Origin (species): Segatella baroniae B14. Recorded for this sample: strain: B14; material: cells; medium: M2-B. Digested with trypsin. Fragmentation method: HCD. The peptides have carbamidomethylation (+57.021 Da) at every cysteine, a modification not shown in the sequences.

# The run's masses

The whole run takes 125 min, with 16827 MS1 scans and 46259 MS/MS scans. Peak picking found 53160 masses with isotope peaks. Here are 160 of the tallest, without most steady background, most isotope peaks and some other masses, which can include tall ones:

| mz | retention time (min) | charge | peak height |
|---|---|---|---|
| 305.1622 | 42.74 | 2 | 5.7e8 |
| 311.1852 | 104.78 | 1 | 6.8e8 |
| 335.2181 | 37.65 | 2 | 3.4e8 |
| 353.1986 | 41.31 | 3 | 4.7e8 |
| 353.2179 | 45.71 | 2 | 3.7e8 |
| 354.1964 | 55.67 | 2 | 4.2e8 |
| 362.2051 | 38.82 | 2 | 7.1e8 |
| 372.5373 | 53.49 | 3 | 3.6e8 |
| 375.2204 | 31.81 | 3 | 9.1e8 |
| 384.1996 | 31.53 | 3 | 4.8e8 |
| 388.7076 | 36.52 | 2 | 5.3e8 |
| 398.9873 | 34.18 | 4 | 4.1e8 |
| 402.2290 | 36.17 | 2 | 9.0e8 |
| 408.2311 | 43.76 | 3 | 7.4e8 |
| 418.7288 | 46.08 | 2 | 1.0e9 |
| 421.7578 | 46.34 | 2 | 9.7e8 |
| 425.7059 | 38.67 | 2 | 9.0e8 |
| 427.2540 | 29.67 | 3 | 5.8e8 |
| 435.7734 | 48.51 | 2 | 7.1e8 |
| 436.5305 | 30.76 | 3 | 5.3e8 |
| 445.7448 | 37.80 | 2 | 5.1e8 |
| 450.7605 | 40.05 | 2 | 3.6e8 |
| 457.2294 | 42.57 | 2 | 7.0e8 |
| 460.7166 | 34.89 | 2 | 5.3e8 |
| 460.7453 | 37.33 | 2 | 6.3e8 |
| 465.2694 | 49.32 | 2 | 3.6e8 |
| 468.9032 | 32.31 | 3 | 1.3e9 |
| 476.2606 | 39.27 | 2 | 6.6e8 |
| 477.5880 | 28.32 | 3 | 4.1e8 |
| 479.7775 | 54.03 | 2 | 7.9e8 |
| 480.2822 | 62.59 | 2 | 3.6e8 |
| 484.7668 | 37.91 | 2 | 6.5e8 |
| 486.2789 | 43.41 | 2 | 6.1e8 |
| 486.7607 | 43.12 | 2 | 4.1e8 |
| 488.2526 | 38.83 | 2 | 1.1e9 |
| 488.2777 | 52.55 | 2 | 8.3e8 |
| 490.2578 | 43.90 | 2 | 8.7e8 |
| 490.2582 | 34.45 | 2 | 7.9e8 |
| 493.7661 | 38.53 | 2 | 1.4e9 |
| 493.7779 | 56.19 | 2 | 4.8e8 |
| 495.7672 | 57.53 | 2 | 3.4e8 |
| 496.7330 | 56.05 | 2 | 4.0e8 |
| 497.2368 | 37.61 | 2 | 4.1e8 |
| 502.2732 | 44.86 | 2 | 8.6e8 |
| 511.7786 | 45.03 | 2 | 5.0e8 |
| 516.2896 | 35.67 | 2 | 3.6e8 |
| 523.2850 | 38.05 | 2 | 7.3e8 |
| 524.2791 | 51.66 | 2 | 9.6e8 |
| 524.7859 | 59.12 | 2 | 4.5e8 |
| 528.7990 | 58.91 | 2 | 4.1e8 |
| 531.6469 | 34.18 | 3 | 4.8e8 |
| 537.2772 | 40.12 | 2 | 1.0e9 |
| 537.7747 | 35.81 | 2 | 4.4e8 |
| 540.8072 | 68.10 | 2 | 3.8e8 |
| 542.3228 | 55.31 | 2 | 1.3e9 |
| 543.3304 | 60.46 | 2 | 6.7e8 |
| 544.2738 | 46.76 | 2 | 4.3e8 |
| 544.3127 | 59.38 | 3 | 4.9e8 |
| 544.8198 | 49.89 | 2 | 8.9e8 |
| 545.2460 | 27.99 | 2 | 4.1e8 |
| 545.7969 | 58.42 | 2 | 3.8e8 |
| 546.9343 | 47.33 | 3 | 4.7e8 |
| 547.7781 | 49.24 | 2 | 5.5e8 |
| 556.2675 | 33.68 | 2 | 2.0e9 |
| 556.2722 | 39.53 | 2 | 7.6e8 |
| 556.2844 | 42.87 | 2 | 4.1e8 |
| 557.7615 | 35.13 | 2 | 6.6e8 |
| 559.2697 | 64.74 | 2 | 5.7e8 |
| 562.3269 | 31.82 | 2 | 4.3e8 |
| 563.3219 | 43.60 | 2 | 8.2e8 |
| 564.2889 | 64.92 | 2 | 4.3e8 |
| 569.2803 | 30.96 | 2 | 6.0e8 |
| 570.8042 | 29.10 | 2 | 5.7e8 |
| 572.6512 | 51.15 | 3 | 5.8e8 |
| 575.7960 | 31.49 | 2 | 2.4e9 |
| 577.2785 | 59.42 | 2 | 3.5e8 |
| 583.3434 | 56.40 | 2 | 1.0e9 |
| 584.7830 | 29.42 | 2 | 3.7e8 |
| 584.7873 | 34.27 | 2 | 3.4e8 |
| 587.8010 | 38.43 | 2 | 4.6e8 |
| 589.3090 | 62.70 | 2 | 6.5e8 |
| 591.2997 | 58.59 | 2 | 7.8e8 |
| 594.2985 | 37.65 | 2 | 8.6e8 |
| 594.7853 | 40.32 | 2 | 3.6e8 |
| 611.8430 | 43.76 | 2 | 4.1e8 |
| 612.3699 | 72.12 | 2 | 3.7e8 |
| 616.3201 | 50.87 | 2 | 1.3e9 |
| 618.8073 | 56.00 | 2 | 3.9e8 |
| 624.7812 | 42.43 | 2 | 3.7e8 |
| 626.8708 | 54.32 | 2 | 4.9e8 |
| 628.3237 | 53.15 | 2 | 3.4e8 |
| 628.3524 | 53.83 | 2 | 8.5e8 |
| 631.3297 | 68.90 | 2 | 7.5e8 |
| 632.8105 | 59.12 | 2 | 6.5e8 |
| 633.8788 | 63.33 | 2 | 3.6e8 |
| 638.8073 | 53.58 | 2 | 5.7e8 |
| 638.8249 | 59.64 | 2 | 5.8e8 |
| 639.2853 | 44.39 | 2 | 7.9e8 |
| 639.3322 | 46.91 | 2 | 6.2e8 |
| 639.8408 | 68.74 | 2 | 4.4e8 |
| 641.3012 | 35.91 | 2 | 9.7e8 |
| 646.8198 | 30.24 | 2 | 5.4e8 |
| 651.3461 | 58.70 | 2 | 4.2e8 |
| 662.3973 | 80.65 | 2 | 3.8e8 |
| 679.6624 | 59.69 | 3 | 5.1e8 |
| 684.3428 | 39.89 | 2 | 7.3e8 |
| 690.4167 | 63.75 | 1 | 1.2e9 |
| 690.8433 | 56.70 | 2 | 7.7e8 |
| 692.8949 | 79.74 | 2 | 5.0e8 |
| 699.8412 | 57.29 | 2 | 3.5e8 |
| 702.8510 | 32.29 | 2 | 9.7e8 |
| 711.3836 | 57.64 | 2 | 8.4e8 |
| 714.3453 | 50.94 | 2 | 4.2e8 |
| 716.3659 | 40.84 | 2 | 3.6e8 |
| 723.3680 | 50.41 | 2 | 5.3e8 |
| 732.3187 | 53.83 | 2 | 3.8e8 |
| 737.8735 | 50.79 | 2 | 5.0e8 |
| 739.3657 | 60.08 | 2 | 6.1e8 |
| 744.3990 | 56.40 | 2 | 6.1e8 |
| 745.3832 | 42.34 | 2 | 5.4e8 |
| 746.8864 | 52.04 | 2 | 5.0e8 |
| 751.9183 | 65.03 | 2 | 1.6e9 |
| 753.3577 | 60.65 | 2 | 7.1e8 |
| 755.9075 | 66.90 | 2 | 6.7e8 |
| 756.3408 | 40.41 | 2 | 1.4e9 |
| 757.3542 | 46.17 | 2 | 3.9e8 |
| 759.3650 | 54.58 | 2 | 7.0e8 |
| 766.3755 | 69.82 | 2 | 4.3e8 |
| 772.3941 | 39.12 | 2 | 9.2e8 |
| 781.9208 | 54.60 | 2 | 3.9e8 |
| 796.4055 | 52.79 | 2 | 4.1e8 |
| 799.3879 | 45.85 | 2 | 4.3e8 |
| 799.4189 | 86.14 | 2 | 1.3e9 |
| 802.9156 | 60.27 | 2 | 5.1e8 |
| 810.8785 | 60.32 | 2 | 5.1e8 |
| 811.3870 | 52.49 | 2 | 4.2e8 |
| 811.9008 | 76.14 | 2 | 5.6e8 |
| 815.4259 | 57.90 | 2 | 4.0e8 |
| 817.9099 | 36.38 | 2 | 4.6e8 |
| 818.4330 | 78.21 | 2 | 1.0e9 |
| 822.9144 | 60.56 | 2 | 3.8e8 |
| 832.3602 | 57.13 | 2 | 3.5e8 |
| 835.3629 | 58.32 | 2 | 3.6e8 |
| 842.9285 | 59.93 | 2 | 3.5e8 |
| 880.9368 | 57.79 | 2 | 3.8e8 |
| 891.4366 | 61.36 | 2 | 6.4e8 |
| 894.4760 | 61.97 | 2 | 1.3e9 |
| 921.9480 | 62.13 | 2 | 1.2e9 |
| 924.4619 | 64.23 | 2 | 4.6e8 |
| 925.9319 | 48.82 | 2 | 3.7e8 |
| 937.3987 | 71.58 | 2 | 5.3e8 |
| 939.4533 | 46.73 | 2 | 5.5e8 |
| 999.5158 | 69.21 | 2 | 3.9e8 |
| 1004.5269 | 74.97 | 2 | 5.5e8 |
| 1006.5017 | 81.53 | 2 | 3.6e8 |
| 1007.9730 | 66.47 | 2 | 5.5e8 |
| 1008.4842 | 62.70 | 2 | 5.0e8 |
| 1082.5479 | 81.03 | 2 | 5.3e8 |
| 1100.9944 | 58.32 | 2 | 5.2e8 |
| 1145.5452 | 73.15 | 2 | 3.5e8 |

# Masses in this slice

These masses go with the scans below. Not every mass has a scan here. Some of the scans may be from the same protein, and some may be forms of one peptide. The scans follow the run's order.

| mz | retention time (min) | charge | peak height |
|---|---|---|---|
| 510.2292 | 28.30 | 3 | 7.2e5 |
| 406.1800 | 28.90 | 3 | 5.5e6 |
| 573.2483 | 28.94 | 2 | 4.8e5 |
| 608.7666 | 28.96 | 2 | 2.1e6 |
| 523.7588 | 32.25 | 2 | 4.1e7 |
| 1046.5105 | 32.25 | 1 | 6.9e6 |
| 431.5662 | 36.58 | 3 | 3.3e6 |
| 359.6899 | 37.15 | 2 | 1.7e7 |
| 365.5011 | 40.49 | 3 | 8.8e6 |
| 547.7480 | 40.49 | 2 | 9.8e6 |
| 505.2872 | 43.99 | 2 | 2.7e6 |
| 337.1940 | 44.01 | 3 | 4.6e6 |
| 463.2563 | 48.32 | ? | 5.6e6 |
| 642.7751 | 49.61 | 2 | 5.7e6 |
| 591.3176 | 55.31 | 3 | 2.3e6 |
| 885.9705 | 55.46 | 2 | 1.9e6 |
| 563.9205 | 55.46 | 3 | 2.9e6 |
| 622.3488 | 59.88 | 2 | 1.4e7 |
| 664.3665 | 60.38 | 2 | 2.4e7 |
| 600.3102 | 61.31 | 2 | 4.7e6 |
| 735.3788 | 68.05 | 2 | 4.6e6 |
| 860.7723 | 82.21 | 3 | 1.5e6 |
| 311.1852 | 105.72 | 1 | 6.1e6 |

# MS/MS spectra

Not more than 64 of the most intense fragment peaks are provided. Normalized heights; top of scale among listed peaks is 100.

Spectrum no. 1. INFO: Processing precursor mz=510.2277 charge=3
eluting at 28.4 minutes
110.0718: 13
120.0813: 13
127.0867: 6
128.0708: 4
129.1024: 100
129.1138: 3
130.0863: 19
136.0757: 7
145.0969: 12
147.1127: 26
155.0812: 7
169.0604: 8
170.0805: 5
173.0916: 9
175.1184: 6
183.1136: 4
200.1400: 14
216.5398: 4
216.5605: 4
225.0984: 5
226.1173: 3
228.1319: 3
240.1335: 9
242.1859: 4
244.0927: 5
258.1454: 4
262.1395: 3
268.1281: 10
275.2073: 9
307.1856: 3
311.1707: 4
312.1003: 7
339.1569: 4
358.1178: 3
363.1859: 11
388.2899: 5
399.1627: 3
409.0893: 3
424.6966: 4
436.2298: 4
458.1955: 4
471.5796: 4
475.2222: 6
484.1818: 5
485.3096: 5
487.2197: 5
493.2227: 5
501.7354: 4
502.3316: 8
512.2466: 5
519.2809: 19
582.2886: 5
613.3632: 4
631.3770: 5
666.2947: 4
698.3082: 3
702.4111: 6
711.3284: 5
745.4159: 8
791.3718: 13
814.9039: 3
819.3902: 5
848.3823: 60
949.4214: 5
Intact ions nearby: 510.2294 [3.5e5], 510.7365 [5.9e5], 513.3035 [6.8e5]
Candidate: unassigned

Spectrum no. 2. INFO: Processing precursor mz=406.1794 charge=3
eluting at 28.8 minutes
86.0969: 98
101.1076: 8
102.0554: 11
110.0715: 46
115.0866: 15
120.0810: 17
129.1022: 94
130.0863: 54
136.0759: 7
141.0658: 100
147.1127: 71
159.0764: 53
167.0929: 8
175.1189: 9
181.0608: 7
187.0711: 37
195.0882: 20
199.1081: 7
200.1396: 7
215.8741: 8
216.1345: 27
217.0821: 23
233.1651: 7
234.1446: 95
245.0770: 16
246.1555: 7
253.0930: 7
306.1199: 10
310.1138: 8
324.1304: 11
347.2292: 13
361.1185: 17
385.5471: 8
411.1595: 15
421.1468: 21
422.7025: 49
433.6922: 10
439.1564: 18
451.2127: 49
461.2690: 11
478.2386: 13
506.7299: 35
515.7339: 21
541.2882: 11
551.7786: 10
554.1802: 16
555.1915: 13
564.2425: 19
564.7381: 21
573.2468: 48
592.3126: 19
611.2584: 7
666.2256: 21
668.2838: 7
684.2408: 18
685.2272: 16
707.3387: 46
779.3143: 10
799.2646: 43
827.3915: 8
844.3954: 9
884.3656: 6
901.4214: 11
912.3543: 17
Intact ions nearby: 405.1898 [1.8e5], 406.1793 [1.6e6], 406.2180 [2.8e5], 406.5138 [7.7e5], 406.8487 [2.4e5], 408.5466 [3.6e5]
Candidate: ADEGHDMNISK (confidence 0.99)
Explained peaks: 86.0969 imm L/I, 101.1076 imm K, 102.0554 imm E, 110.0715 imm H, 129.1022 y1-H2O, 130.0863 y1-NH3, 147.1127 y1, 159.0764 a2, 167.0929 int(GH-CO), 187.0711 b2, 195.0882 int(GH), 216.1345 y2-H2O, 217.0821 int(DE-CO), 234.1446 y2, 245.0770 int(DE), 253.0930 int(HD), 306.1199 int(EGH-H2O), 310.1138 int(GHD), 324.1304 int(EGH), 347.2292 y3, 361.1185 int(DMN), 422.7025 y7++, 439.1564 int(DEGH), 451.2127 y8++, 461.2690 y4, 506.7299 y9-H2O++, 515.7339 y9++, 564.2425 y10-H2O++, 564.7381 y10-NH3++, 573.2468 y10++, 592.3126 y5, 707.3387 y6, 844.3954 y7, 901.4214 y8

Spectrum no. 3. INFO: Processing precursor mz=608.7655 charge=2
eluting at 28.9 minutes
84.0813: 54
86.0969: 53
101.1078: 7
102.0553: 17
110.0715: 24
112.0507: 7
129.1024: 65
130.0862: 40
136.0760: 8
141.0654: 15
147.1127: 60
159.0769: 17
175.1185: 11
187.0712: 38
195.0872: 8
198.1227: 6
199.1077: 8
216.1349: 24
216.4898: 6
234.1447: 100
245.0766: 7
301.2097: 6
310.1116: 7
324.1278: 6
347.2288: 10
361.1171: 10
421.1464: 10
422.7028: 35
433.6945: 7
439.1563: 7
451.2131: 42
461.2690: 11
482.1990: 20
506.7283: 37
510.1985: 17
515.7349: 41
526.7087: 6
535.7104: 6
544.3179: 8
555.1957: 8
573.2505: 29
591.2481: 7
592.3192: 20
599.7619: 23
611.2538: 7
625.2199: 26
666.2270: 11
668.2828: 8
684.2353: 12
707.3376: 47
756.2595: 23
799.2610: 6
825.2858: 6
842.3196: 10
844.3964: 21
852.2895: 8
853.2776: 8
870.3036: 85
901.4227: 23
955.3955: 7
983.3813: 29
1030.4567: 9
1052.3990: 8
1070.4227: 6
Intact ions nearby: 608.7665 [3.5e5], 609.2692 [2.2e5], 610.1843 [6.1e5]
The same neutral mass as scan 2, in a different charge state and at about the same time. Shared peaks include scan 2's y4, y6, y7, y7++, y8, y8++, y9++ and y10++.
Candidate: ADEGHDMNISK (confidence 0.99)
Explained peaks: 84.0813 imm K-NH3, 86.0969 imm L/I, 101.1078 imm K, 102.0553 imm E, 110.0715 imm H, 129.1024 y1-H2O, 130.0862 y1-NH3, 147.1127 y1, 159.0769 a2, 187.0712 b2, 195.0872 int(GH), 216.1349 y2-H2O, 234.1447 y2, 245.0766 int(DE), 310.1116 int(GHD), 324.1278 int(EGH), 347.2288 y3, 361.1171 int(DMN), 422.7028 y7++, 439.1563 int(DEGH), 451.2131 y8++, 461.2690 y4, 482.1990 a5, 506.7283 y9-H2O++, 510.1985 b5, 515.7349 y9++, 526.7087 b10-H2O++, 535.7104 b10++, 573.2505 y10++, 599.7619 p-H2O++, 625.2199 b6, 707.3376 y6, 756.2595 b7, 844.3964 y7, 852.2895 b8-H2O, 853.2776 b8-NH3, 870.3036 b8, 901.4227 y8, 955.3955 a9, 983.3813 b9, 1030.4567 y9, 1052.3990 b10-H2O, 1070.4227 b10

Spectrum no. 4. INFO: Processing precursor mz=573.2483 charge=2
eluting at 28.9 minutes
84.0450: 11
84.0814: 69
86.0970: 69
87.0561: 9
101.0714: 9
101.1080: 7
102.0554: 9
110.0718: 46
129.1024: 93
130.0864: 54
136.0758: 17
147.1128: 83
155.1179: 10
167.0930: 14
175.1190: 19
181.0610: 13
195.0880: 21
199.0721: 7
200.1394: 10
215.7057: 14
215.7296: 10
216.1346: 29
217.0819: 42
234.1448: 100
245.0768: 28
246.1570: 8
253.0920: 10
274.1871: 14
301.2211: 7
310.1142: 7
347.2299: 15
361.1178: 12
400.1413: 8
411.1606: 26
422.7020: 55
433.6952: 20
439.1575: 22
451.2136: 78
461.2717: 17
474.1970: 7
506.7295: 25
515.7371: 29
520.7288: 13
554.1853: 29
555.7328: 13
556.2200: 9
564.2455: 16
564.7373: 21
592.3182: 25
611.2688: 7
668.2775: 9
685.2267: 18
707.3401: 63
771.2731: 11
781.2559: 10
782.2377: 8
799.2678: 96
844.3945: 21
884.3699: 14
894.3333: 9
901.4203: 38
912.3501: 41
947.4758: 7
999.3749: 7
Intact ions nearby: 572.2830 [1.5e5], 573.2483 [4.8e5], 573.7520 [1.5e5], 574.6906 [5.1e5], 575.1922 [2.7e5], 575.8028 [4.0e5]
Relative to scan 2, this peptide measures about 71.03 Da lighter. The peaks in common include that scan's y4, y5, y6, y7, y7++, y8, y8++ and y9++.
Candidate: DEGHDMNISK (confidence 0.99)
Explained peaks: 84.0450 imm E-H2O, 84.0814 imm K-NH3, 86.0970 imm L/I, 87.0561 imm N, 101.1080 imm K, 102.0554 imm E, 110.0718 imm H, 129.1024 y1-H2O, 130.0864 y1-NH3, 147.1128 y1, 167.0930 int(GH-CO), 195.0880 int(GH), 216.1346 y2-H2O, 217.0819 a2, 234.1448 y2, 245.0768 b2, 253.0920 int(HD), 310.1142 int(GHD), 347.2299 y3, 361.1178 int(DMN), 400.1413 b7++, 411.1606 a4, 422.7020 y7++, 439.1575 b4, 451.2136 y8++, 461.2717 y4, 506.7295 y9-H2O++, 515.7371 y9++, 554.1853 b5, 564.2455 p-H2O++, 564.7373 p-NH3++, 592.3182 y5, 685.2267 b6, 707.3401 y6, 771.2731 a7, 781.2559 b7-H2O, 782.2377 b7-NH3, 799.2678 b7, 844.3945 y7, 894.3333 b8-H2O, 901.4203 y8, 912.3501 b8, 999.3749 b9

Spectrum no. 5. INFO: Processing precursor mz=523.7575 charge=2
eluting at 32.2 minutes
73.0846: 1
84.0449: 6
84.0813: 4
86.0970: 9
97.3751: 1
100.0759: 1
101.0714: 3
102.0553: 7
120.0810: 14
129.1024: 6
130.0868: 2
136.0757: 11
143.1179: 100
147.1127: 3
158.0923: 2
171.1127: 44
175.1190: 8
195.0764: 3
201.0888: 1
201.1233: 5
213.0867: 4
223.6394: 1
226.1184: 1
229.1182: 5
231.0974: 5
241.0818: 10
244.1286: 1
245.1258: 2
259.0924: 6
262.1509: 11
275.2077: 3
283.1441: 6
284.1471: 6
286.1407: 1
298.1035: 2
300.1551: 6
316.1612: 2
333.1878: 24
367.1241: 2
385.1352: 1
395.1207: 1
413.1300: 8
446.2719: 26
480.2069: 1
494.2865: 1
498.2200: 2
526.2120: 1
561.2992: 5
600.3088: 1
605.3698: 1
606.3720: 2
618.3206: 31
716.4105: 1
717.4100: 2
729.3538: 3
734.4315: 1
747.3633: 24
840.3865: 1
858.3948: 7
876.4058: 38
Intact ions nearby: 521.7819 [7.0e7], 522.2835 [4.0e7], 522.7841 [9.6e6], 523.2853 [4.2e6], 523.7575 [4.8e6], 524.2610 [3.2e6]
Candidate: AVEEGDIASR (confidence 0.99)
Explained peaks: 84.0449 imm E-H2O, 86.0970 imm L/I, 102.0553 imm E, 143.1179 a2, 158.0923 y1-NH3, 171.1127 b2, 175.1190 y1, 201.1233 int(VE-CO), 229.1182 int(VE), 231.0974 int(EE-CO), 241.0818 int(EE-H2O), 245.1258 y2-NH3, 259.0924 int(EE), 262.1509 y2, 286.1407 int(GDI), 300.1551 b3, 316.1612 y3-NH3, 333.1878 y3, 446.2719 y4, 561.2992 y5, 600.3088 y6-H2O, 618.3206 y6, 729.3538 y7-H2O, 747.3633 y7, 858.3948 y8-H2O, 876.4058 y8

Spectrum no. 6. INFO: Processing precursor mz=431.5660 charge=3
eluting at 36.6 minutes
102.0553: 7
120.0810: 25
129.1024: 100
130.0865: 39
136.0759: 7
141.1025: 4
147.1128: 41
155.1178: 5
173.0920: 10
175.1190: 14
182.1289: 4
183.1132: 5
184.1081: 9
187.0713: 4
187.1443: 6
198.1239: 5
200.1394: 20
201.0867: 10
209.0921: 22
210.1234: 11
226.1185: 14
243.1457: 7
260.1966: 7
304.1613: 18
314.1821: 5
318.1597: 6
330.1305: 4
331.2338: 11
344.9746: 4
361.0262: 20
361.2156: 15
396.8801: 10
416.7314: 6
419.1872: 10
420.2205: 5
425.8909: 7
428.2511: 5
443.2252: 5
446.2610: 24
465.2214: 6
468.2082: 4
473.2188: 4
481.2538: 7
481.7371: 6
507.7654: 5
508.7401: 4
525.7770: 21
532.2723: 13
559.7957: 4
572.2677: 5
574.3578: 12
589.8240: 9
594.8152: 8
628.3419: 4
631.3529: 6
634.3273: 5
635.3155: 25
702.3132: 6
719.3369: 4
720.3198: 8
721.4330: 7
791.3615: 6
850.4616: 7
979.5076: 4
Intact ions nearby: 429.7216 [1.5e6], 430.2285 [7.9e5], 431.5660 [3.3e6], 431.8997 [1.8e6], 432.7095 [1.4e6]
Candidate: NKAEEFKDAIK (confidence 0.99)
Explained peaks: 102.0553 imm E, 120.0810 imm F, 129.1024 y1-H2O, 130.0865 y1-NH3, 147.1128 y1, 173.0920 int(AE-CO), 187.0713 int(DA), 200.1394 int(KA), 201.0867 int(AE), 226.1185 b2-NH3, 243.1457 b2, 260.1966 y2, 314.1821 b3, 330.1305 int(AEE), 331.2338 y3, 361.2156 y6++, 416.7314 y7-H2O++, 425.8909 p-NH3+++, 428.2511 y4-H2O, 443.2252 b4, 446.2610 y4, 473.2188 b8-NH3++, 481.2538 y8-H2O++, 481.7371 b8++, 508.7401 b9-NH3++, 525.7770 y9++, 572.2677 b5, 574.3578 y5, 589.8240 y10++, 702.3132 b6-NH3, 719.3369 b6, 850.4616 y7, 979.5076 y8

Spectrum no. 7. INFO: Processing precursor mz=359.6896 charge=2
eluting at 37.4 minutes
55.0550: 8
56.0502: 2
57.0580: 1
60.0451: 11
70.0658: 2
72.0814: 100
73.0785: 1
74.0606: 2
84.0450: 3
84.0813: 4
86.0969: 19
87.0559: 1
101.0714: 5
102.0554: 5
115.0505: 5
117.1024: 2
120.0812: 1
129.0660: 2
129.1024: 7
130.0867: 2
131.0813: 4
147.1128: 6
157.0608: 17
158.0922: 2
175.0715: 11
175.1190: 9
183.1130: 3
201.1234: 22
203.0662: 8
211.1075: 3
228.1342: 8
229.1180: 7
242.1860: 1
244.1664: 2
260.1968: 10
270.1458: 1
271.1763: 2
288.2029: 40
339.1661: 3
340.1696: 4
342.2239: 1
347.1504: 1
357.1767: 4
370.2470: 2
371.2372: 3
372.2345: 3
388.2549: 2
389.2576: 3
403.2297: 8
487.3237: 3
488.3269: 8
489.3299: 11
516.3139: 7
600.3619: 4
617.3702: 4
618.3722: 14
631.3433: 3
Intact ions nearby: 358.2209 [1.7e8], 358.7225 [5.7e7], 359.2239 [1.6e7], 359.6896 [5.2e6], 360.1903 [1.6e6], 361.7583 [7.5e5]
Candidate: no confident match

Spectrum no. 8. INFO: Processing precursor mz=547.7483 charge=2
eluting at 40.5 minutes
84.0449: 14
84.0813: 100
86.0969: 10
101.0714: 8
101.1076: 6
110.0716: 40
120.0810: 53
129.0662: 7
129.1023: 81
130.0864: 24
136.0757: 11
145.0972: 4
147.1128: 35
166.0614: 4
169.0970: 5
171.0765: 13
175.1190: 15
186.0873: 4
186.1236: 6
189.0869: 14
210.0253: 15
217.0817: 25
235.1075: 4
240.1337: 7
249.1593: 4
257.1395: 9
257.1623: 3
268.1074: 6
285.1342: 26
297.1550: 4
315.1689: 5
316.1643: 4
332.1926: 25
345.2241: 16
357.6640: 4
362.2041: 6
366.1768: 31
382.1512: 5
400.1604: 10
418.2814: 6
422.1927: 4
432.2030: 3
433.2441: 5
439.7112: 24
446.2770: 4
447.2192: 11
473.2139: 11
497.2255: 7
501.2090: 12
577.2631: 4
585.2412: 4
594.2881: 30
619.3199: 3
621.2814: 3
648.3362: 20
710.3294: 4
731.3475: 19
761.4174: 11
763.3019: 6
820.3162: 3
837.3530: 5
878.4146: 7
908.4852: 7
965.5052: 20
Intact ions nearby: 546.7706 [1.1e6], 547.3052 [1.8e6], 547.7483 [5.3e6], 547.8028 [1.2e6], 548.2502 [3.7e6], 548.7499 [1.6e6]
Candidate: TDFHFDGQK (confidence 0.99)
Explained peaks: 84.0449 imm Q-NH3, 84.0813 imm K-NH3, 101.0714 imm Q, 101.1076 imm K, 110.0716 imm H, 120.0810 imm F, 129.1023 y1-H2O, 130.0864 y1-NH3, 147.1128 y1, 186.0873 int(GQ), 189.0869 a2, 217.0817 b2, 257.1395 int(FH-CO), 257.1623 y2-H2O, 285.1342 int(FH), 315.1689 y3-NH3, 332.1926 y3, 357.6640 y6-NH3++, 366.1768 y6++, 382.1512 b6++, 400.1604 int(DFH), 432.2030 int(FHF), 439.7112 y7++, 447.2192 y4, 473.2139 a4, 497.2255 y8++, 501.2090 b4, 577.2631 y5-NH3, 594.2881 y5, 731.3475 y6, 763.3019 b6, 878.4146 y7
Probable second peptide in the scan: KGFITSDAVR [z=2] - 175.1190 y1, 186.1236 b2, 345.2241 y3, 446.2770 b4, 761.4174 y7, 908.4852 y8, 965.5052 y9

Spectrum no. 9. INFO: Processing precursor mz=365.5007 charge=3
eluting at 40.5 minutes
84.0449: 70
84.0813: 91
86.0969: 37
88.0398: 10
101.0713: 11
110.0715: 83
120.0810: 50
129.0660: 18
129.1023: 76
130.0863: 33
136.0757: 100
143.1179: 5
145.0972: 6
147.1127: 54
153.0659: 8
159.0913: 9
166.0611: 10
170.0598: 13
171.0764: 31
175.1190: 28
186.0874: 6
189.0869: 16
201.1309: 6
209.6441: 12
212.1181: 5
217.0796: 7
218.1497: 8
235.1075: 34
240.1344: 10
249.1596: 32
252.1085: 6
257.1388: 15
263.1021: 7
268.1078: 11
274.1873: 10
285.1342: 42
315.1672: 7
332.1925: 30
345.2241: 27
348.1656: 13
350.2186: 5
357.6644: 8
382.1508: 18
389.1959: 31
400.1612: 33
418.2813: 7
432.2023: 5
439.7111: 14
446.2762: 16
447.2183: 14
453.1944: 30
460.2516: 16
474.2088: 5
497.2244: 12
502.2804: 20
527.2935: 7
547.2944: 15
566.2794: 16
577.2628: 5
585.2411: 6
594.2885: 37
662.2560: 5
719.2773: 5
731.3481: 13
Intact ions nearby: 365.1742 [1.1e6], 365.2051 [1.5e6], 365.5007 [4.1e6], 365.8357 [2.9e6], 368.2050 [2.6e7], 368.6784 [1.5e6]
The same neutral mass as scan 8, at another charge and at about the same time. The peaks in common include scan 8's b2, y1, y3, y4, y5, y6, y7++ and y8++.
Candidate: TDFHFDGQK (confidence 0.99)
Explained peaks: 84.0449 imm Q-NH3, 84.0813 imm K-NH3, 88.0398 imm D, 101.0713 imm Q, 110.0715 imm H, 120.0810 imm F, 129.1023 y1-H2O, 130.0863 y1-NH3, 147.1127 y1, 189.0869 a2, 217.0796 b2, 315.1672 y3-NH3, 332.1925 y3, 357.6644 y6-NH3++, 400.1612 int(DFH), 432.2023 int(FHF), 439.7111 y7++, 447.2183 y4, 497.2244 y8++, 577.2628 y5-NH3, 594.2885 y5, 731.3481 y6

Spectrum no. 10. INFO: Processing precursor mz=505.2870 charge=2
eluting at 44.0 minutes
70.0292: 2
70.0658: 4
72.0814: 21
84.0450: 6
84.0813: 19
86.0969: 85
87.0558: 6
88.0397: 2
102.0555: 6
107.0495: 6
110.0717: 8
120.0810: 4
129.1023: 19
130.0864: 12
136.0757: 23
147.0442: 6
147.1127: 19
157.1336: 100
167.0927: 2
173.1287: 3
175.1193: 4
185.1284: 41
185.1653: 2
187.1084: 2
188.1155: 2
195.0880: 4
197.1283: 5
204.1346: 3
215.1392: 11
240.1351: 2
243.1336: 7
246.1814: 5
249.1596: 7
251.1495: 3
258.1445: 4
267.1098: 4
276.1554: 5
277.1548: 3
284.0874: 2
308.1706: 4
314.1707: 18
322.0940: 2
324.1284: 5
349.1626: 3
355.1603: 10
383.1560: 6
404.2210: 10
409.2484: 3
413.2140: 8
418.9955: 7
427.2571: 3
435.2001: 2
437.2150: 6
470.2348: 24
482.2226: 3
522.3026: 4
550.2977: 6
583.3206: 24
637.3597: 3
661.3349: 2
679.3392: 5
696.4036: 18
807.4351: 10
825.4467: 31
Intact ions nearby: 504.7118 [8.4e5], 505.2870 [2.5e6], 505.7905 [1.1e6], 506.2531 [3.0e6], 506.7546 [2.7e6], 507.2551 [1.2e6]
Candidate: AIEILGHEK (confidence 0.99)
Explained peaks: 84.0450 imm E-H2O, 84.0813 imm K-NH3, 86.0969 imm L/I, 102.0555 imm E, 110.0717 imm H, 129.1023 y1-H2O, 130.0864 y1-NH3, 147.1127 y1, 157.1336 a2, 167.0927 int(GH-CO), 185.1284 b2, 195.0880 int(GH), 215.1392 int(IE-CO), 243.1336 int(IE), 258.1445 y2-H2O, 267.1098 int(HE), 276.1554 y2, 308.1706 int(LGH), 314.1707 b3, 324.1284 int(GHE), 404.2210 y7-H2O++, 409.2484 b4-H2O, 413.2140 y3, 427.2571 b4, 437.2150 int(LGHE), 470.2348 y4, 583.3206 y5, 696.4036 y6, 807.4351 y7-H2O, 825.4467 y7

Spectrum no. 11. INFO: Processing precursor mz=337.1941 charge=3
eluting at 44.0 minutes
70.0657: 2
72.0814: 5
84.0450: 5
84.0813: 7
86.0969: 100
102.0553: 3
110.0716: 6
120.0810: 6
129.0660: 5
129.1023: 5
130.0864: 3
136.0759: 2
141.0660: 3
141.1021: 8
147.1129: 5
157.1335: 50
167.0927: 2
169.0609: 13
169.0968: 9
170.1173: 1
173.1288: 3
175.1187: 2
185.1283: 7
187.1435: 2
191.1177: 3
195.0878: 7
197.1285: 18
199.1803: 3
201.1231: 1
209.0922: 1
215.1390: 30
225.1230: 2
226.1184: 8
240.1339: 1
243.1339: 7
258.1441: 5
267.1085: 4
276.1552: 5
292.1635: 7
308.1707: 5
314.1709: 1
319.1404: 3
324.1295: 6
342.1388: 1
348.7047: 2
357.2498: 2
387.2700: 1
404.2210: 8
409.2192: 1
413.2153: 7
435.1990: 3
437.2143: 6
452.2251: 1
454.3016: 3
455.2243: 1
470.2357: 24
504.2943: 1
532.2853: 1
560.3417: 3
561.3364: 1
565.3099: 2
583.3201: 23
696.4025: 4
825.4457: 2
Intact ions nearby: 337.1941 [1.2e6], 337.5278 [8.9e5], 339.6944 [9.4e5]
The same neutral mass as scan 10, at another charge and at about the same time. The peaks in common include scan 10's b3, y1, y2, y3, y4, y5, y6 and y7.
Candidate: AIEILGHEK (confidence 0.99)
Explained peaks: 84.0450 imm E-H2O, 84.0813 imm K-NH3, 86.0969 imm L/I, 102.0553 imm E, 110.0716 imm H, 129.1023 y1-H2O, 130.0864 y1-NH3, 147.1129 y1, 157.1335 a2, 167.0927 int(GH-CO), 185.1283 b2, 195.0878 int(GH), 215.1390 int(IE-CO), 225.1230 int(IE-H2O), 243.1339 int(IE), 258.1441 y2-H2O, 267.1085 int(HE), 276.1552 y2, 292.1635 y5++, 308.1707 int(LGH), 314.1709 b3, 324.1295 int(GHE), 348.7047 y6++, 404.2210 y7-H2O++, 413.2153 y3, 437.2143 int(LGHE), 452.2251 y4-H2O, 470.2357 y4, 565.3099 y5-H2O, 583.3201 y5, 696.4025 y6, 825.4457 y7

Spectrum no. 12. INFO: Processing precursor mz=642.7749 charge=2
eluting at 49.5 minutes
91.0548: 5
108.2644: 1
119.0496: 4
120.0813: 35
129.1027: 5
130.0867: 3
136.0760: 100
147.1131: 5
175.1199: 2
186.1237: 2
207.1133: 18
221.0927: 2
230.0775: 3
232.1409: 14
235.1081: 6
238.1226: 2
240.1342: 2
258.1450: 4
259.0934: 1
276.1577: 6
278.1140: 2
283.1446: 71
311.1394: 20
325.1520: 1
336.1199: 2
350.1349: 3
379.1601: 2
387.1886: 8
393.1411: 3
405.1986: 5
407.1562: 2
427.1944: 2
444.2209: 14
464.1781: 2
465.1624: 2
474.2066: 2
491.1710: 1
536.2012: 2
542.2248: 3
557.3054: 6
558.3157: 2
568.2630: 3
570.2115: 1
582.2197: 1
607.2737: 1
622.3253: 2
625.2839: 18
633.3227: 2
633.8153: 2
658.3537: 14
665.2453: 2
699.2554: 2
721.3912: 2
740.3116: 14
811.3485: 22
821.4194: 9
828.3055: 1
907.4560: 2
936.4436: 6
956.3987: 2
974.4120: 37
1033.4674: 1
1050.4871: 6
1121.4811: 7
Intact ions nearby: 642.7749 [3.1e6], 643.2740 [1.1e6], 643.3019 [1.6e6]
Candidate: YFYADGYEEK (confidence 0.99)
Explained peaks: 120.0813 imm F, 129.1027 y1-H2O, 130.0867 y1-NH3, 136.0760 imm Y, 147.1131 y1, 207.1133 int(YA-CO), 221.0927 int(GY), 235.1081 int(YA), 258.1450 y2-H2O, 259.0934 int(EE), 276.1577 y2, 283.1446 a2, 311.1394 b2, 336.1199 int(DGY), 350.1349 int(YAD), 387.1886 y3-H2O, 405.1986 y3, 407.1562 int(YADG), 465.1624 int(DGYE), 474.2066 b3, 568.2630 y4, 607.2737 y5-H2O, 625.2839 y5, 740.3116 y6, 811.3485 y7, 956.3987 y8-H2O, 974.4120 y8, 1121.4811 y9

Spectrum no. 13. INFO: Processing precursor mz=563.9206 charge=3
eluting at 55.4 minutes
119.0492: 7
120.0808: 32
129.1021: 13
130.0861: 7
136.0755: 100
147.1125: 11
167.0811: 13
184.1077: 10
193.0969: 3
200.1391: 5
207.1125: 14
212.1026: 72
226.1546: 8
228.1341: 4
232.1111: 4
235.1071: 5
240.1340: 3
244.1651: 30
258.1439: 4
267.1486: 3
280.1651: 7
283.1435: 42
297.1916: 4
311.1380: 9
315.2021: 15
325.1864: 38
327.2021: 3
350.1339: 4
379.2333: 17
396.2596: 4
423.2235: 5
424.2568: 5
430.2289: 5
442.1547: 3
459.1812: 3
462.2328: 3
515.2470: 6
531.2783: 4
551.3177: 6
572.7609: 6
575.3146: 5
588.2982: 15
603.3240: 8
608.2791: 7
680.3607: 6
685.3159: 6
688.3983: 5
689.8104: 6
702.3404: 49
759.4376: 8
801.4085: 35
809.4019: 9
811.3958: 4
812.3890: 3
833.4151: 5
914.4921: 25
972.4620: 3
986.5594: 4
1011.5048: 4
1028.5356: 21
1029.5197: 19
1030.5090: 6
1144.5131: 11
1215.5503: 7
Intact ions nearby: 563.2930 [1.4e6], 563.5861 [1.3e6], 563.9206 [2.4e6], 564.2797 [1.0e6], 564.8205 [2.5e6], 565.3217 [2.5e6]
Candidate: YFYADGYEEKFEK picked at isotope +1 (confidence 0.99)
Explained peaks: 120.0808 imm F, 129.1021 y1-H2O, 130.0861 y1-NH3, 136.0755 imm Y, 147.1125 y1, 258.1439 y2-H2O, 283.1435 a2, 311.1380 b2, 350.1339 int(YAD), 423.2235 y3, 515.2470 y8++, 551.3177 y4, 572.7609 y9++, 608.2791 y10++, 680.3607 y5, 689.8104 y11++, 809.4019 y6, 972.4620 y7, 1144.5131 y9, 1215.5503 y10

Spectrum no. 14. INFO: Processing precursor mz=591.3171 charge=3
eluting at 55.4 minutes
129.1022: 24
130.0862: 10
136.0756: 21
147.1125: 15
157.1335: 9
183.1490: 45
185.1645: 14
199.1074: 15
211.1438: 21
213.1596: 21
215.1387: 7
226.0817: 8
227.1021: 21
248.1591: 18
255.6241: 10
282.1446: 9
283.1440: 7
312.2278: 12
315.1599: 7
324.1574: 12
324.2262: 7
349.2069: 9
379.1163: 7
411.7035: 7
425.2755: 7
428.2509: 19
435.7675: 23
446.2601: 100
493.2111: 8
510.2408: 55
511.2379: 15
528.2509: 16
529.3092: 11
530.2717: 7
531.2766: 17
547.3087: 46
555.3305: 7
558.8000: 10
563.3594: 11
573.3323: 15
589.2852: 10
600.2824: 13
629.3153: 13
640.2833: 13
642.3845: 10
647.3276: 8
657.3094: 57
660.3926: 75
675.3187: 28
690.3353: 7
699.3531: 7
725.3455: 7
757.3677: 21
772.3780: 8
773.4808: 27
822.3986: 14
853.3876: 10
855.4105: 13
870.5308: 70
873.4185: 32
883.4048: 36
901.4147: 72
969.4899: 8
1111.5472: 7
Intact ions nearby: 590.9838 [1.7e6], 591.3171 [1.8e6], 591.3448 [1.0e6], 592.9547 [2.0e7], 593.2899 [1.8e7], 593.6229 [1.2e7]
Candidate: ENQRFPEPIITPTTK picked at isotope +1 (confidence 0.99)
Explained peaks: 129.1022 y1-H2O, 130.0862 y1-NH3, 147.1125 y1, 183.1490 int(PI-CO), 199.1074 int(TP), 211.1438 int(PI), 215.1387 int(IT), 226.0817 b2-H2O, 227.1021 int(PE), 248.1591 y2, 255.6241 b4-H2O++, 324.1574 int(PEP), 324.2262 int(PII), 349.2069 y3, 425.2755 int(PIIT), 428.2509 y4-H2O, 435.7675 y8++, 446.2601 y4, 510.2408 b4-H2O, 528.2509 b4, 530.2717 int(RFPE), 531.2766 int(RFPE) iso1, 547.3087 y5, 642.3845 y6-H2O, 647.3276 a5, 657.3094 b5-H2O, 660.3926 y6, 675.3187 b5, 772.3780 b6, 773.4808 y7, 870.5308 y8, 873.4185 a7, 883.4048 b7-H2O, 901.4147 b7, 1111.5472 b9

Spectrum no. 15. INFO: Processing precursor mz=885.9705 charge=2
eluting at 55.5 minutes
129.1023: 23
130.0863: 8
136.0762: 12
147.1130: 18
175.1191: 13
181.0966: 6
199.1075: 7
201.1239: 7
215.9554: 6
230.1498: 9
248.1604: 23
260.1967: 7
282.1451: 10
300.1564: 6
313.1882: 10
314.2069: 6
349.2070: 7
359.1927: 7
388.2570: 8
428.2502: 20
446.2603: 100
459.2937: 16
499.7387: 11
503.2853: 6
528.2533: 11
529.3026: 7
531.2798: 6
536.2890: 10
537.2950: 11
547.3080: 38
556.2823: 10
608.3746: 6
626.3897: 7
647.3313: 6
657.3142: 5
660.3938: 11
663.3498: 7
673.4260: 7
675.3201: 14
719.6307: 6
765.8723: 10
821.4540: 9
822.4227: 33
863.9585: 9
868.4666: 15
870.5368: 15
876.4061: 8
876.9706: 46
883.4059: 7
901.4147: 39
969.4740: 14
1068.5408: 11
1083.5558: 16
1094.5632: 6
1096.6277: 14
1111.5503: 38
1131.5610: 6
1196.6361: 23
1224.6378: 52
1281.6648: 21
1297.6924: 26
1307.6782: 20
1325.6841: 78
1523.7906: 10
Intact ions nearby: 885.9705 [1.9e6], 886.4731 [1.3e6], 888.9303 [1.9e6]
Candidate: ENQRFPEPIITPTTK (confidence 0.99)
Explained peaks: 129.1023 y1-H2O, 130.0863 y1-NH3, 147.1130 y1, 181.0966 int(TP-H2O), 199.1075 int(TP), 230.1498 y2-H2O, 248.1604 y2, 282.1451 int(TPT-H2O), 300.1564 int(TPT), 349.2070 y3, 428.2502 y4-H2O, 446.2603 y4, 499.7387 b8++, 528.2533 b4, 529.3026 y5-H2O, 547.3080 y5, 556.2823 b9++, 647.3313 a5, 657.3142 b5-H2O, 660.3938 y6, 663.3498 b11++, 675.3201 b5, 821.4540 y14++, 870.5368 y8, 876.9706 p-H2O++, 883.4059 b7-H2O, 901.4147 b7, 1083.5558 a9, 1096.6277 y10, 1111.5503 b9, 1196.6361 a10, 1224.6378 b10, 1297.6924 a11, 1307.6782 b11-H2O, 1325.6841 b11, 1523.7906 b13

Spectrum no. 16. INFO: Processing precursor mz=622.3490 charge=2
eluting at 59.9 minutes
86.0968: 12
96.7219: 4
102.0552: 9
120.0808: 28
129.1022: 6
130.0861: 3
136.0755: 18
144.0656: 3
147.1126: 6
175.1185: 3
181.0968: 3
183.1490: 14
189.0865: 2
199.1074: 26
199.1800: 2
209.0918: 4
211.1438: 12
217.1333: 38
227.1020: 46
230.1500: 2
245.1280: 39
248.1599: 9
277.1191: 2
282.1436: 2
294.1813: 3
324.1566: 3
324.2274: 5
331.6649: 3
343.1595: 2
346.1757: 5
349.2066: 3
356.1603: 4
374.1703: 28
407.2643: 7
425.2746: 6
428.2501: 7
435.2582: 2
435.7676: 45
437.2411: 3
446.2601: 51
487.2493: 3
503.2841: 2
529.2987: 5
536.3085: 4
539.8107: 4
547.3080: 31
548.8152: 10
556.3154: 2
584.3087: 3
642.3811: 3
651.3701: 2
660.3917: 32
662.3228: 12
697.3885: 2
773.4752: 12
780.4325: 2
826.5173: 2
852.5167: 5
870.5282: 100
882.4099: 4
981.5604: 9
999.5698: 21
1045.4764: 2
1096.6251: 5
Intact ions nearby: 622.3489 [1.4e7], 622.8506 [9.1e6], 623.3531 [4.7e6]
Relative to scan 15, this peptide measures about 527.24 Da lighter. Recurring here: that scan's y1, y2, y3, y4, y5, y6, y8 and y10. Shifted by that mass: that scan's b7 to 374.1703 (b3 here), b9 to 584.3087 (b5 here), b10 to 697.3885 (b6 here).
Candidate: FPEPIITPTTK (confidence 0.99)
Explained peaks: 86.0968 imm L/I, 102.0552 imm E, 120.0808 imm F, 129.1022 y1-H2O, 130.0861 y1-NH3, 147.1126 y1, 181.0968 int(TP-H2O), 183.1490 int(PI-CO), 199.1074 int(TP), 209.0918 int(PE-H2O), 211.1438 int(PI), 217.1333 a2, 227.1020 int(PE), 230.1500 y2-H2O, 245.1280 b2, 248.1599 y2, 324.1566 int(PEP), 324.2274 int(PII), 346.1757 a3, 349.2066 y3, 356.1603 b3-H2O, 374.1703 b3, 425.2746 int(PIIT), 428.2501 y4-H2O, 435.7676 y8++, 437.2411 int(PEPI), 446.2601 y4, 529.2987 y5-H2O, 539.8107 y10-H2O++, 547.3080 y5, 548.8152 y10++, 556.3154 a5, 584.3087 b5, 642.3811 y6-H2O, 651.3701 int(PEPIIT), 660.3917 y6, 697.3885 b6, 773.4752 y7, 780.4325 b7-H2O, 852.5167 y8-H2O, 870.5282 y8, 981.5604 y9-H2O, 999.5698 y9, 1096.6251 y10

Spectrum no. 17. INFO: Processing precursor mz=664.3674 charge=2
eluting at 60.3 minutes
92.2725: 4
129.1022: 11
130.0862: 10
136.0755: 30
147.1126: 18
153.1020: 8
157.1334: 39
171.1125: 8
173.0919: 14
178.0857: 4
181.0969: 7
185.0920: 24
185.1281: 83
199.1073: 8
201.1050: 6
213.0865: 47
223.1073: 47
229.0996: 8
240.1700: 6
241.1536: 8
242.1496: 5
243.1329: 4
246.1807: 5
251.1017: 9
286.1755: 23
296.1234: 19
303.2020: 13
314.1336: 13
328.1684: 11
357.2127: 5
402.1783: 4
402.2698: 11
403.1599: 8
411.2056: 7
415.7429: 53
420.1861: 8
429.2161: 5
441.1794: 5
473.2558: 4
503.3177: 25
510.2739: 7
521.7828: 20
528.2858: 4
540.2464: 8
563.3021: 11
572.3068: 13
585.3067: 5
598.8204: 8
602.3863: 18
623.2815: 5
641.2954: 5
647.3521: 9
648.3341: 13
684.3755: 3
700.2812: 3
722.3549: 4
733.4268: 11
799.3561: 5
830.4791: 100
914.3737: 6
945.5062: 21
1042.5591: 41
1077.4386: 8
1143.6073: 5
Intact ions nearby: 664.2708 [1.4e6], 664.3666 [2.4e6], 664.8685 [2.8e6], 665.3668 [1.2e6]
Candidate: LATPDPMVTVGVK (confidence 0.99)
Explained peaks: 129.1022 y1-H2O, 130.0862 y1-NH3, 147.1126 y1, 157.1334 a2, 171.1125 int(TP-CO), 173.0919 int(AT), 181.0969 int(TP-H2O), 185.0920 int(PD-CO), 185.1281 b2, 199.1073 int(TP), 201.1050 int(PM-CO), 213.0865 int(PD), 229.0996 int(PM), 246.1807 y2, 286.1755 b3, 296.1234 int(TPD-H2O), 303.2020 y3, 314.1336 int(TPD), 328.1684 int(PMV), 357.2127 int(VTVG), 402.2698 y4, 415.7429 y8++, 429.2161 int(PMVT), 441.1794 int(PDPM), 473.2558 y9++, 503.3177 y5, 521.7828 y10++, 528.2858 int(PMVTV), 540.2464 int(PDPMV), 563.3021 y11-H2O++, 572.3068 y11++, 585.3067 int(PMVTVG), 598.8204 y12-H2O++, 602.3863 y6, 641.2954 int(PDPMVT), 733.4268 y7, 830.4791 y8, 945.5062 y9, 1042.5591 y10, 1143.6073 y11

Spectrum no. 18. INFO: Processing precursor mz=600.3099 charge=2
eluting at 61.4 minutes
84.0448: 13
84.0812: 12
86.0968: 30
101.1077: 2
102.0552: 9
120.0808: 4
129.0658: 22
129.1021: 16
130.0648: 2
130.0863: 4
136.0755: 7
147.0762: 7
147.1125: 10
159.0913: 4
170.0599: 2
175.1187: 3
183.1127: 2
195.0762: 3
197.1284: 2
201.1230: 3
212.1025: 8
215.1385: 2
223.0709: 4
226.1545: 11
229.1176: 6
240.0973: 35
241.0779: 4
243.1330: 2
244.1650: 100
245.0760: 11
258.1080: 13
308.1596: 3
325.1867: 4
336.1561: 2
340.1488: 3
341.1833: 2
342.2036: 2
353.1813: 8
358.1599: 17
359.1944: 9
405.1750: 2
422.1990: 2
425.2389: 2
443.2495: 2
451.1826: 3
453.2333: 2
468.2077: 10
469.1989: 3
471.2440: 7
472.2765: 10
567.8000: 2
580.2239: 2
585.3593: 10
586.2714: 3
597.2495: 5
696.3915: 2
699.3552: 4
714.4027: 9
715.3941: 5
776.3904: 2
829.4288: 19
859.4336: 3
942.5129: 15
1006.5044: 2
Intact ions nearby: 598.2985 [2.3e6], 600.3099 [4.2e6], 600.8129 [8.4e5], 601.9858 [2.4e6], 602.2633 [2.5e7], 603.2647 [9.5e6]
Candidate: EQLDEILDPK (confidence 0.99)
Explained peaks: 84.0448 imm E-H2O, 84.0812 imm K-NH3, 86.0968 imm L/I, 101.1077 imm K, 102.0552 a1, 129.1021 y1-H2O, 130.0863 y1-NH3, 147.1125 y1, 201.1230 int(LD-CO), 215.1385 int(EI-CO), 226.1545 y2-H2O, 229.1176 int(LD), 240.0973 b2-H2O, 243.1330 int(EI), 244.1650 y2, 245.0760 int(DE), 258.1080 b2, 340.1488 int(LDE-H2O), 341.1833 y3-H2O, 342.2036 int(ILD), 353.1813 b3-H2O, 358.1599 int(LDE), 359.1944 y3, 468.2077 b4-H2O, 471.2440 int(LDEI), 472.2765 y4, 585.3593 y5, 597.2495 b5-H2O, 696.3915 y6-H2O, 714.4027 y6, 829.4288 y7, 942.5129 y8

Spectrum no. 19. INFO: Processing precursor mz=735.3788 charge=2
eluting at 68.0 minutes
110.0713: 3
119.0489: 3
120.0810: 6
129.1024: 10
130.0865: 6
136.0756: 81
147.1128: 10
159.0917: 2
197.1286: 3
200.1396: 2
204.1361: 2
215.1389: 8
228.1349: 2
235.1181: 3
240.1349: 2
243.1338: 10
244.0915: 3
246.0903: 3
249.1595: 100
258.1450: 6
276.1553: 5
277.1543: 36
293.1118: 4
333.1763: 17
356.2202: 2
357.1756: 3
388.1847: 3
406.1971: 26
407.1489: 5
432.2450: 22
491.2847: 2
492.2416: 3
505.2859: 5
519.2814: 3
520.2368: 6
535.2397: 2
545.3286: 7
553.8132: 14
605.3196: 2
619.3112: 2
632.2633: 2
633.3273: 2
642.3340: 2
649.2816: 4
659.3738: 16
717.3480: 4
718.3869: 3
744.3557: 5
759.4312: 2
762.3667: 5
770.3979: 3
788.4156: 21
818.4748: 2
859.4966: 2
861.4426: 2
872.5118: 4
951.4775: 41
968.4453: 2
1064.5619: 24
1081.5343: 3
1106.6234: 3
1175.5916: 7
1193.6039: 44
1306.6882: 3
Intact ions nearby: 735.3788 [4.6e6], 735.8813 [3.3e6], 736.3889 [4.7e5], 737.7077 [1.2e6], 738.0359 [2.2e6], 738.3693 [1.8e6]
Candidate: YIELYENIVGEK (confidence 0.99)
Explained peaks: 129.1024 y1-H2O, 130.0865 y1-NH3, 136.0756 imm Y, 147.1128 y1, 200.1396 int(NI-CO), 215.1389 int(IE-CO), 228.1349 int(NI), 243.1338 int(IE), 244.0915 int(EN), 249.1595 a2, 258.1450 y2-H2O, 276.1553 y2, 277.1543 b2, 293.1118 int(YE), 333.1763 y3, 356.2202 int(IEL), 357.1756 int(ENI), 388.1847 b3-H2O, 406.1971 b3, 432.2450 y4, 491.2847 a4, 519.2814 b4, 520.2368 int(LYEN), 535.2397 int(ELYE), 545.3286 y5, 659.3738 y6, 770.3979 y7-H2O, 788.4156 y7, 951.4775 y8, 1064.5619 y9, 1175.5916 y10-H2O, 1193.6039 y10, 1306.6882 y11

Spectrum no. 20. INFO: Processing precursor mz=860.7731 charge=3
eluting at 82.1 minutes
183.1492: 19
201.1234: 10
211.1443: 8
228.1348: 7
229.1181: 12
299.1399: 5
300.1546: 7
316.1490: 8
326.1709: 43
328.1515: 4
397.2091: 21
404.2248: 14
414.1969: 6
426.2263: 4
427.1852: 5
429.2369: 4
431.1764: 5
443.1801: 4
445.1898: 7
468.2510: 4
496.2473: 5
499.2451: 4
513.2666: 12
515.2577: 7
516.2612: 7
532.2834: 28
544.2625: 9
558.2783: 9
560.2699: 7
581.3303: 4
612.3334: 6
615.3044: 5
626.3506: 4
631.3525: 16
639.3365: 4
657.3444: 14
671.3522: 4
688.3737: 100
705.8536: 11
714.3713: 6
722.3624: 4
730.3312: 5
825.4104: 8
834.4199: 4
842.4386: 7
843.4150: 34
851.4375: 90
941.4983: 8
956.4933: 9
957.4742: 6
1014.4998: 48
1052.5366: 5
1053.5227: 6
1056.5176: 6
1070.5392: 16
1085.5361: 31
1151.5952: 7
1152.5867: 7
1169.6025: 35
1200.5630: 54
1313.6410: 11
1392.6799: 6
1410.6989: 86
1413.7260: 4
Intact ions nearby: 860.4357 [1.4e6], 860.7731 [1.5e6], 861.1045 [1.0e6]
Candidate: VESDLLGELNVPIDAYYGVQTQR picked at isotope +1 (confidence 0.99)
Explained peaks: 183.1492 int(PI-CO), 201.1234 a2, 211.1443 int(PI), 228.1348 int(LN), 229.1181 b2, 300.1546 int(LGE), 316.1490 b3, 326.1709 int(PID), 397.2091 int(PIDA), 404.2248 y3, 414.1969 int(GELN), 426.2263 y7++, 429.2369 int(SDLL), 431.1764 b4, 445.1898 int(ESDL), 499.2451 y8-NH3++, 515.2577 y4-NH3, 516.2612 y4-NH3 iso1, 532.2834 y4, 544.2625 b5, 560.2699 int(PIDAY), 631.3525 y5, 639.3365 b6-H2O, 657.3444 b6, 671.3522 y6-NH3, 688.3737 y6, 705.8536 y12++, 714.3713 b7, 843.4150 b8, 851.4375 y7, 956.4933 b9, 1014.4998 y8, 1070.5392 b10, 1085.5361 y9, 1151.5952 b11-H2O, 1152.5867 b11-NH3, 1169.6025 b11, 1200.5630 y10, 1313.6410 y11, 1392.6799 y12-H2O, 1410.6989 y12

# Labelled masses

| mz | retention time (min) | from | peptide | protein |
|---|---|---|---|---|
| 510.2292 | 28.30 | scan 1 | unlabelled | - |
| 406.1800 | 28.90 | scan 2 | ADEGHDMNISK | purC |
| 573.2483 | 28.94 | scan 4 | DEGHDMNISK | purC |
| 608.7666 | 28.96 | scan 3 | ADEGHDMNISK | purC |
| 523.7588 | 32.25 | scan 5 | AVEEGDIASR | purC |
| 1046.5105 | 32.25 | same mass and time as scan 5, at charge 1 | AVEEGDIASR | purC |
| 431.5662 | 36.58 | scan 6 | NKAEEFKDAIK | aspA |
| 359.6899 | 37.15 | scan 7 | unlabelled | - |
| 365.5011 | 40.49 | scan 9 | TDFHFDGQK | purC |
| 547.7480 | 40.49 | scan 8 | TDFHFDGQK | purC |
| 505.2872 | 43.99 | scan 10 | AIEILGHEK | aspA |
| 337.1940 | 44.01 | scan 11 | AIEILGHEK | aspA |
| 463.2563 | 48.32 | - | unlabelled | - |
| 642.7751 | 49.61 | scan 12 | YFYADGYEEK | purC |
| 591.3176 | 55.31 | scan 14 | ENQRFPEPIITPTTK picked at isotope +1 | purC |
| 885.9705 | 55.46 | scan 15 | ENQRFPEPIITPTTK | purC |
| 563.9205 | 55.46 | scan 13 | YFYADGYEEKFEK picked at isotope +1 | purC |
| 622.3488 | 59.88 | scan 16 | FPEPIITPTTK | purC |
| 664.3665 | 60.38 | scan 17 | LATPDPMVTVGVK | purC |
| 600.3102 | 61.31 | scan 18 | EQLDEILDPK | aspA |
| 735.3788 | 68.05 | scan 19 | YIELYENIVGEK | purC |
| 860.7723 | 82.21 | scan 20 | VESDLLGELNVPIDAYYGVQTQR picked at isotope +1 | aspA |
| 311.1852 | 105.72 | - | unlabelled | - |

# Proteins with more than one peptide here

- Scans 2, 3, 4, 5, 8, 9, 12, 13, 14, 15, 16, 17 and 19: 10 peptides of Phosphoribosylaminoimidazole-succinocarboxamide synthase (purC, D8DWU5, Segatella baroniae). These scans cover residues 7-15, 79-91, 131-156, 223-235, 279-290 and 294-303 of its 316 residues.
- Scans 6, 10, 11, 18 and 20: 4 peptides of Aspartate ammonia-lyase (aspA, D8DV95, Segatella baroniae). These scans cover residues 13-35, 123-131, 181-191 and 456-465 of its 475 residues.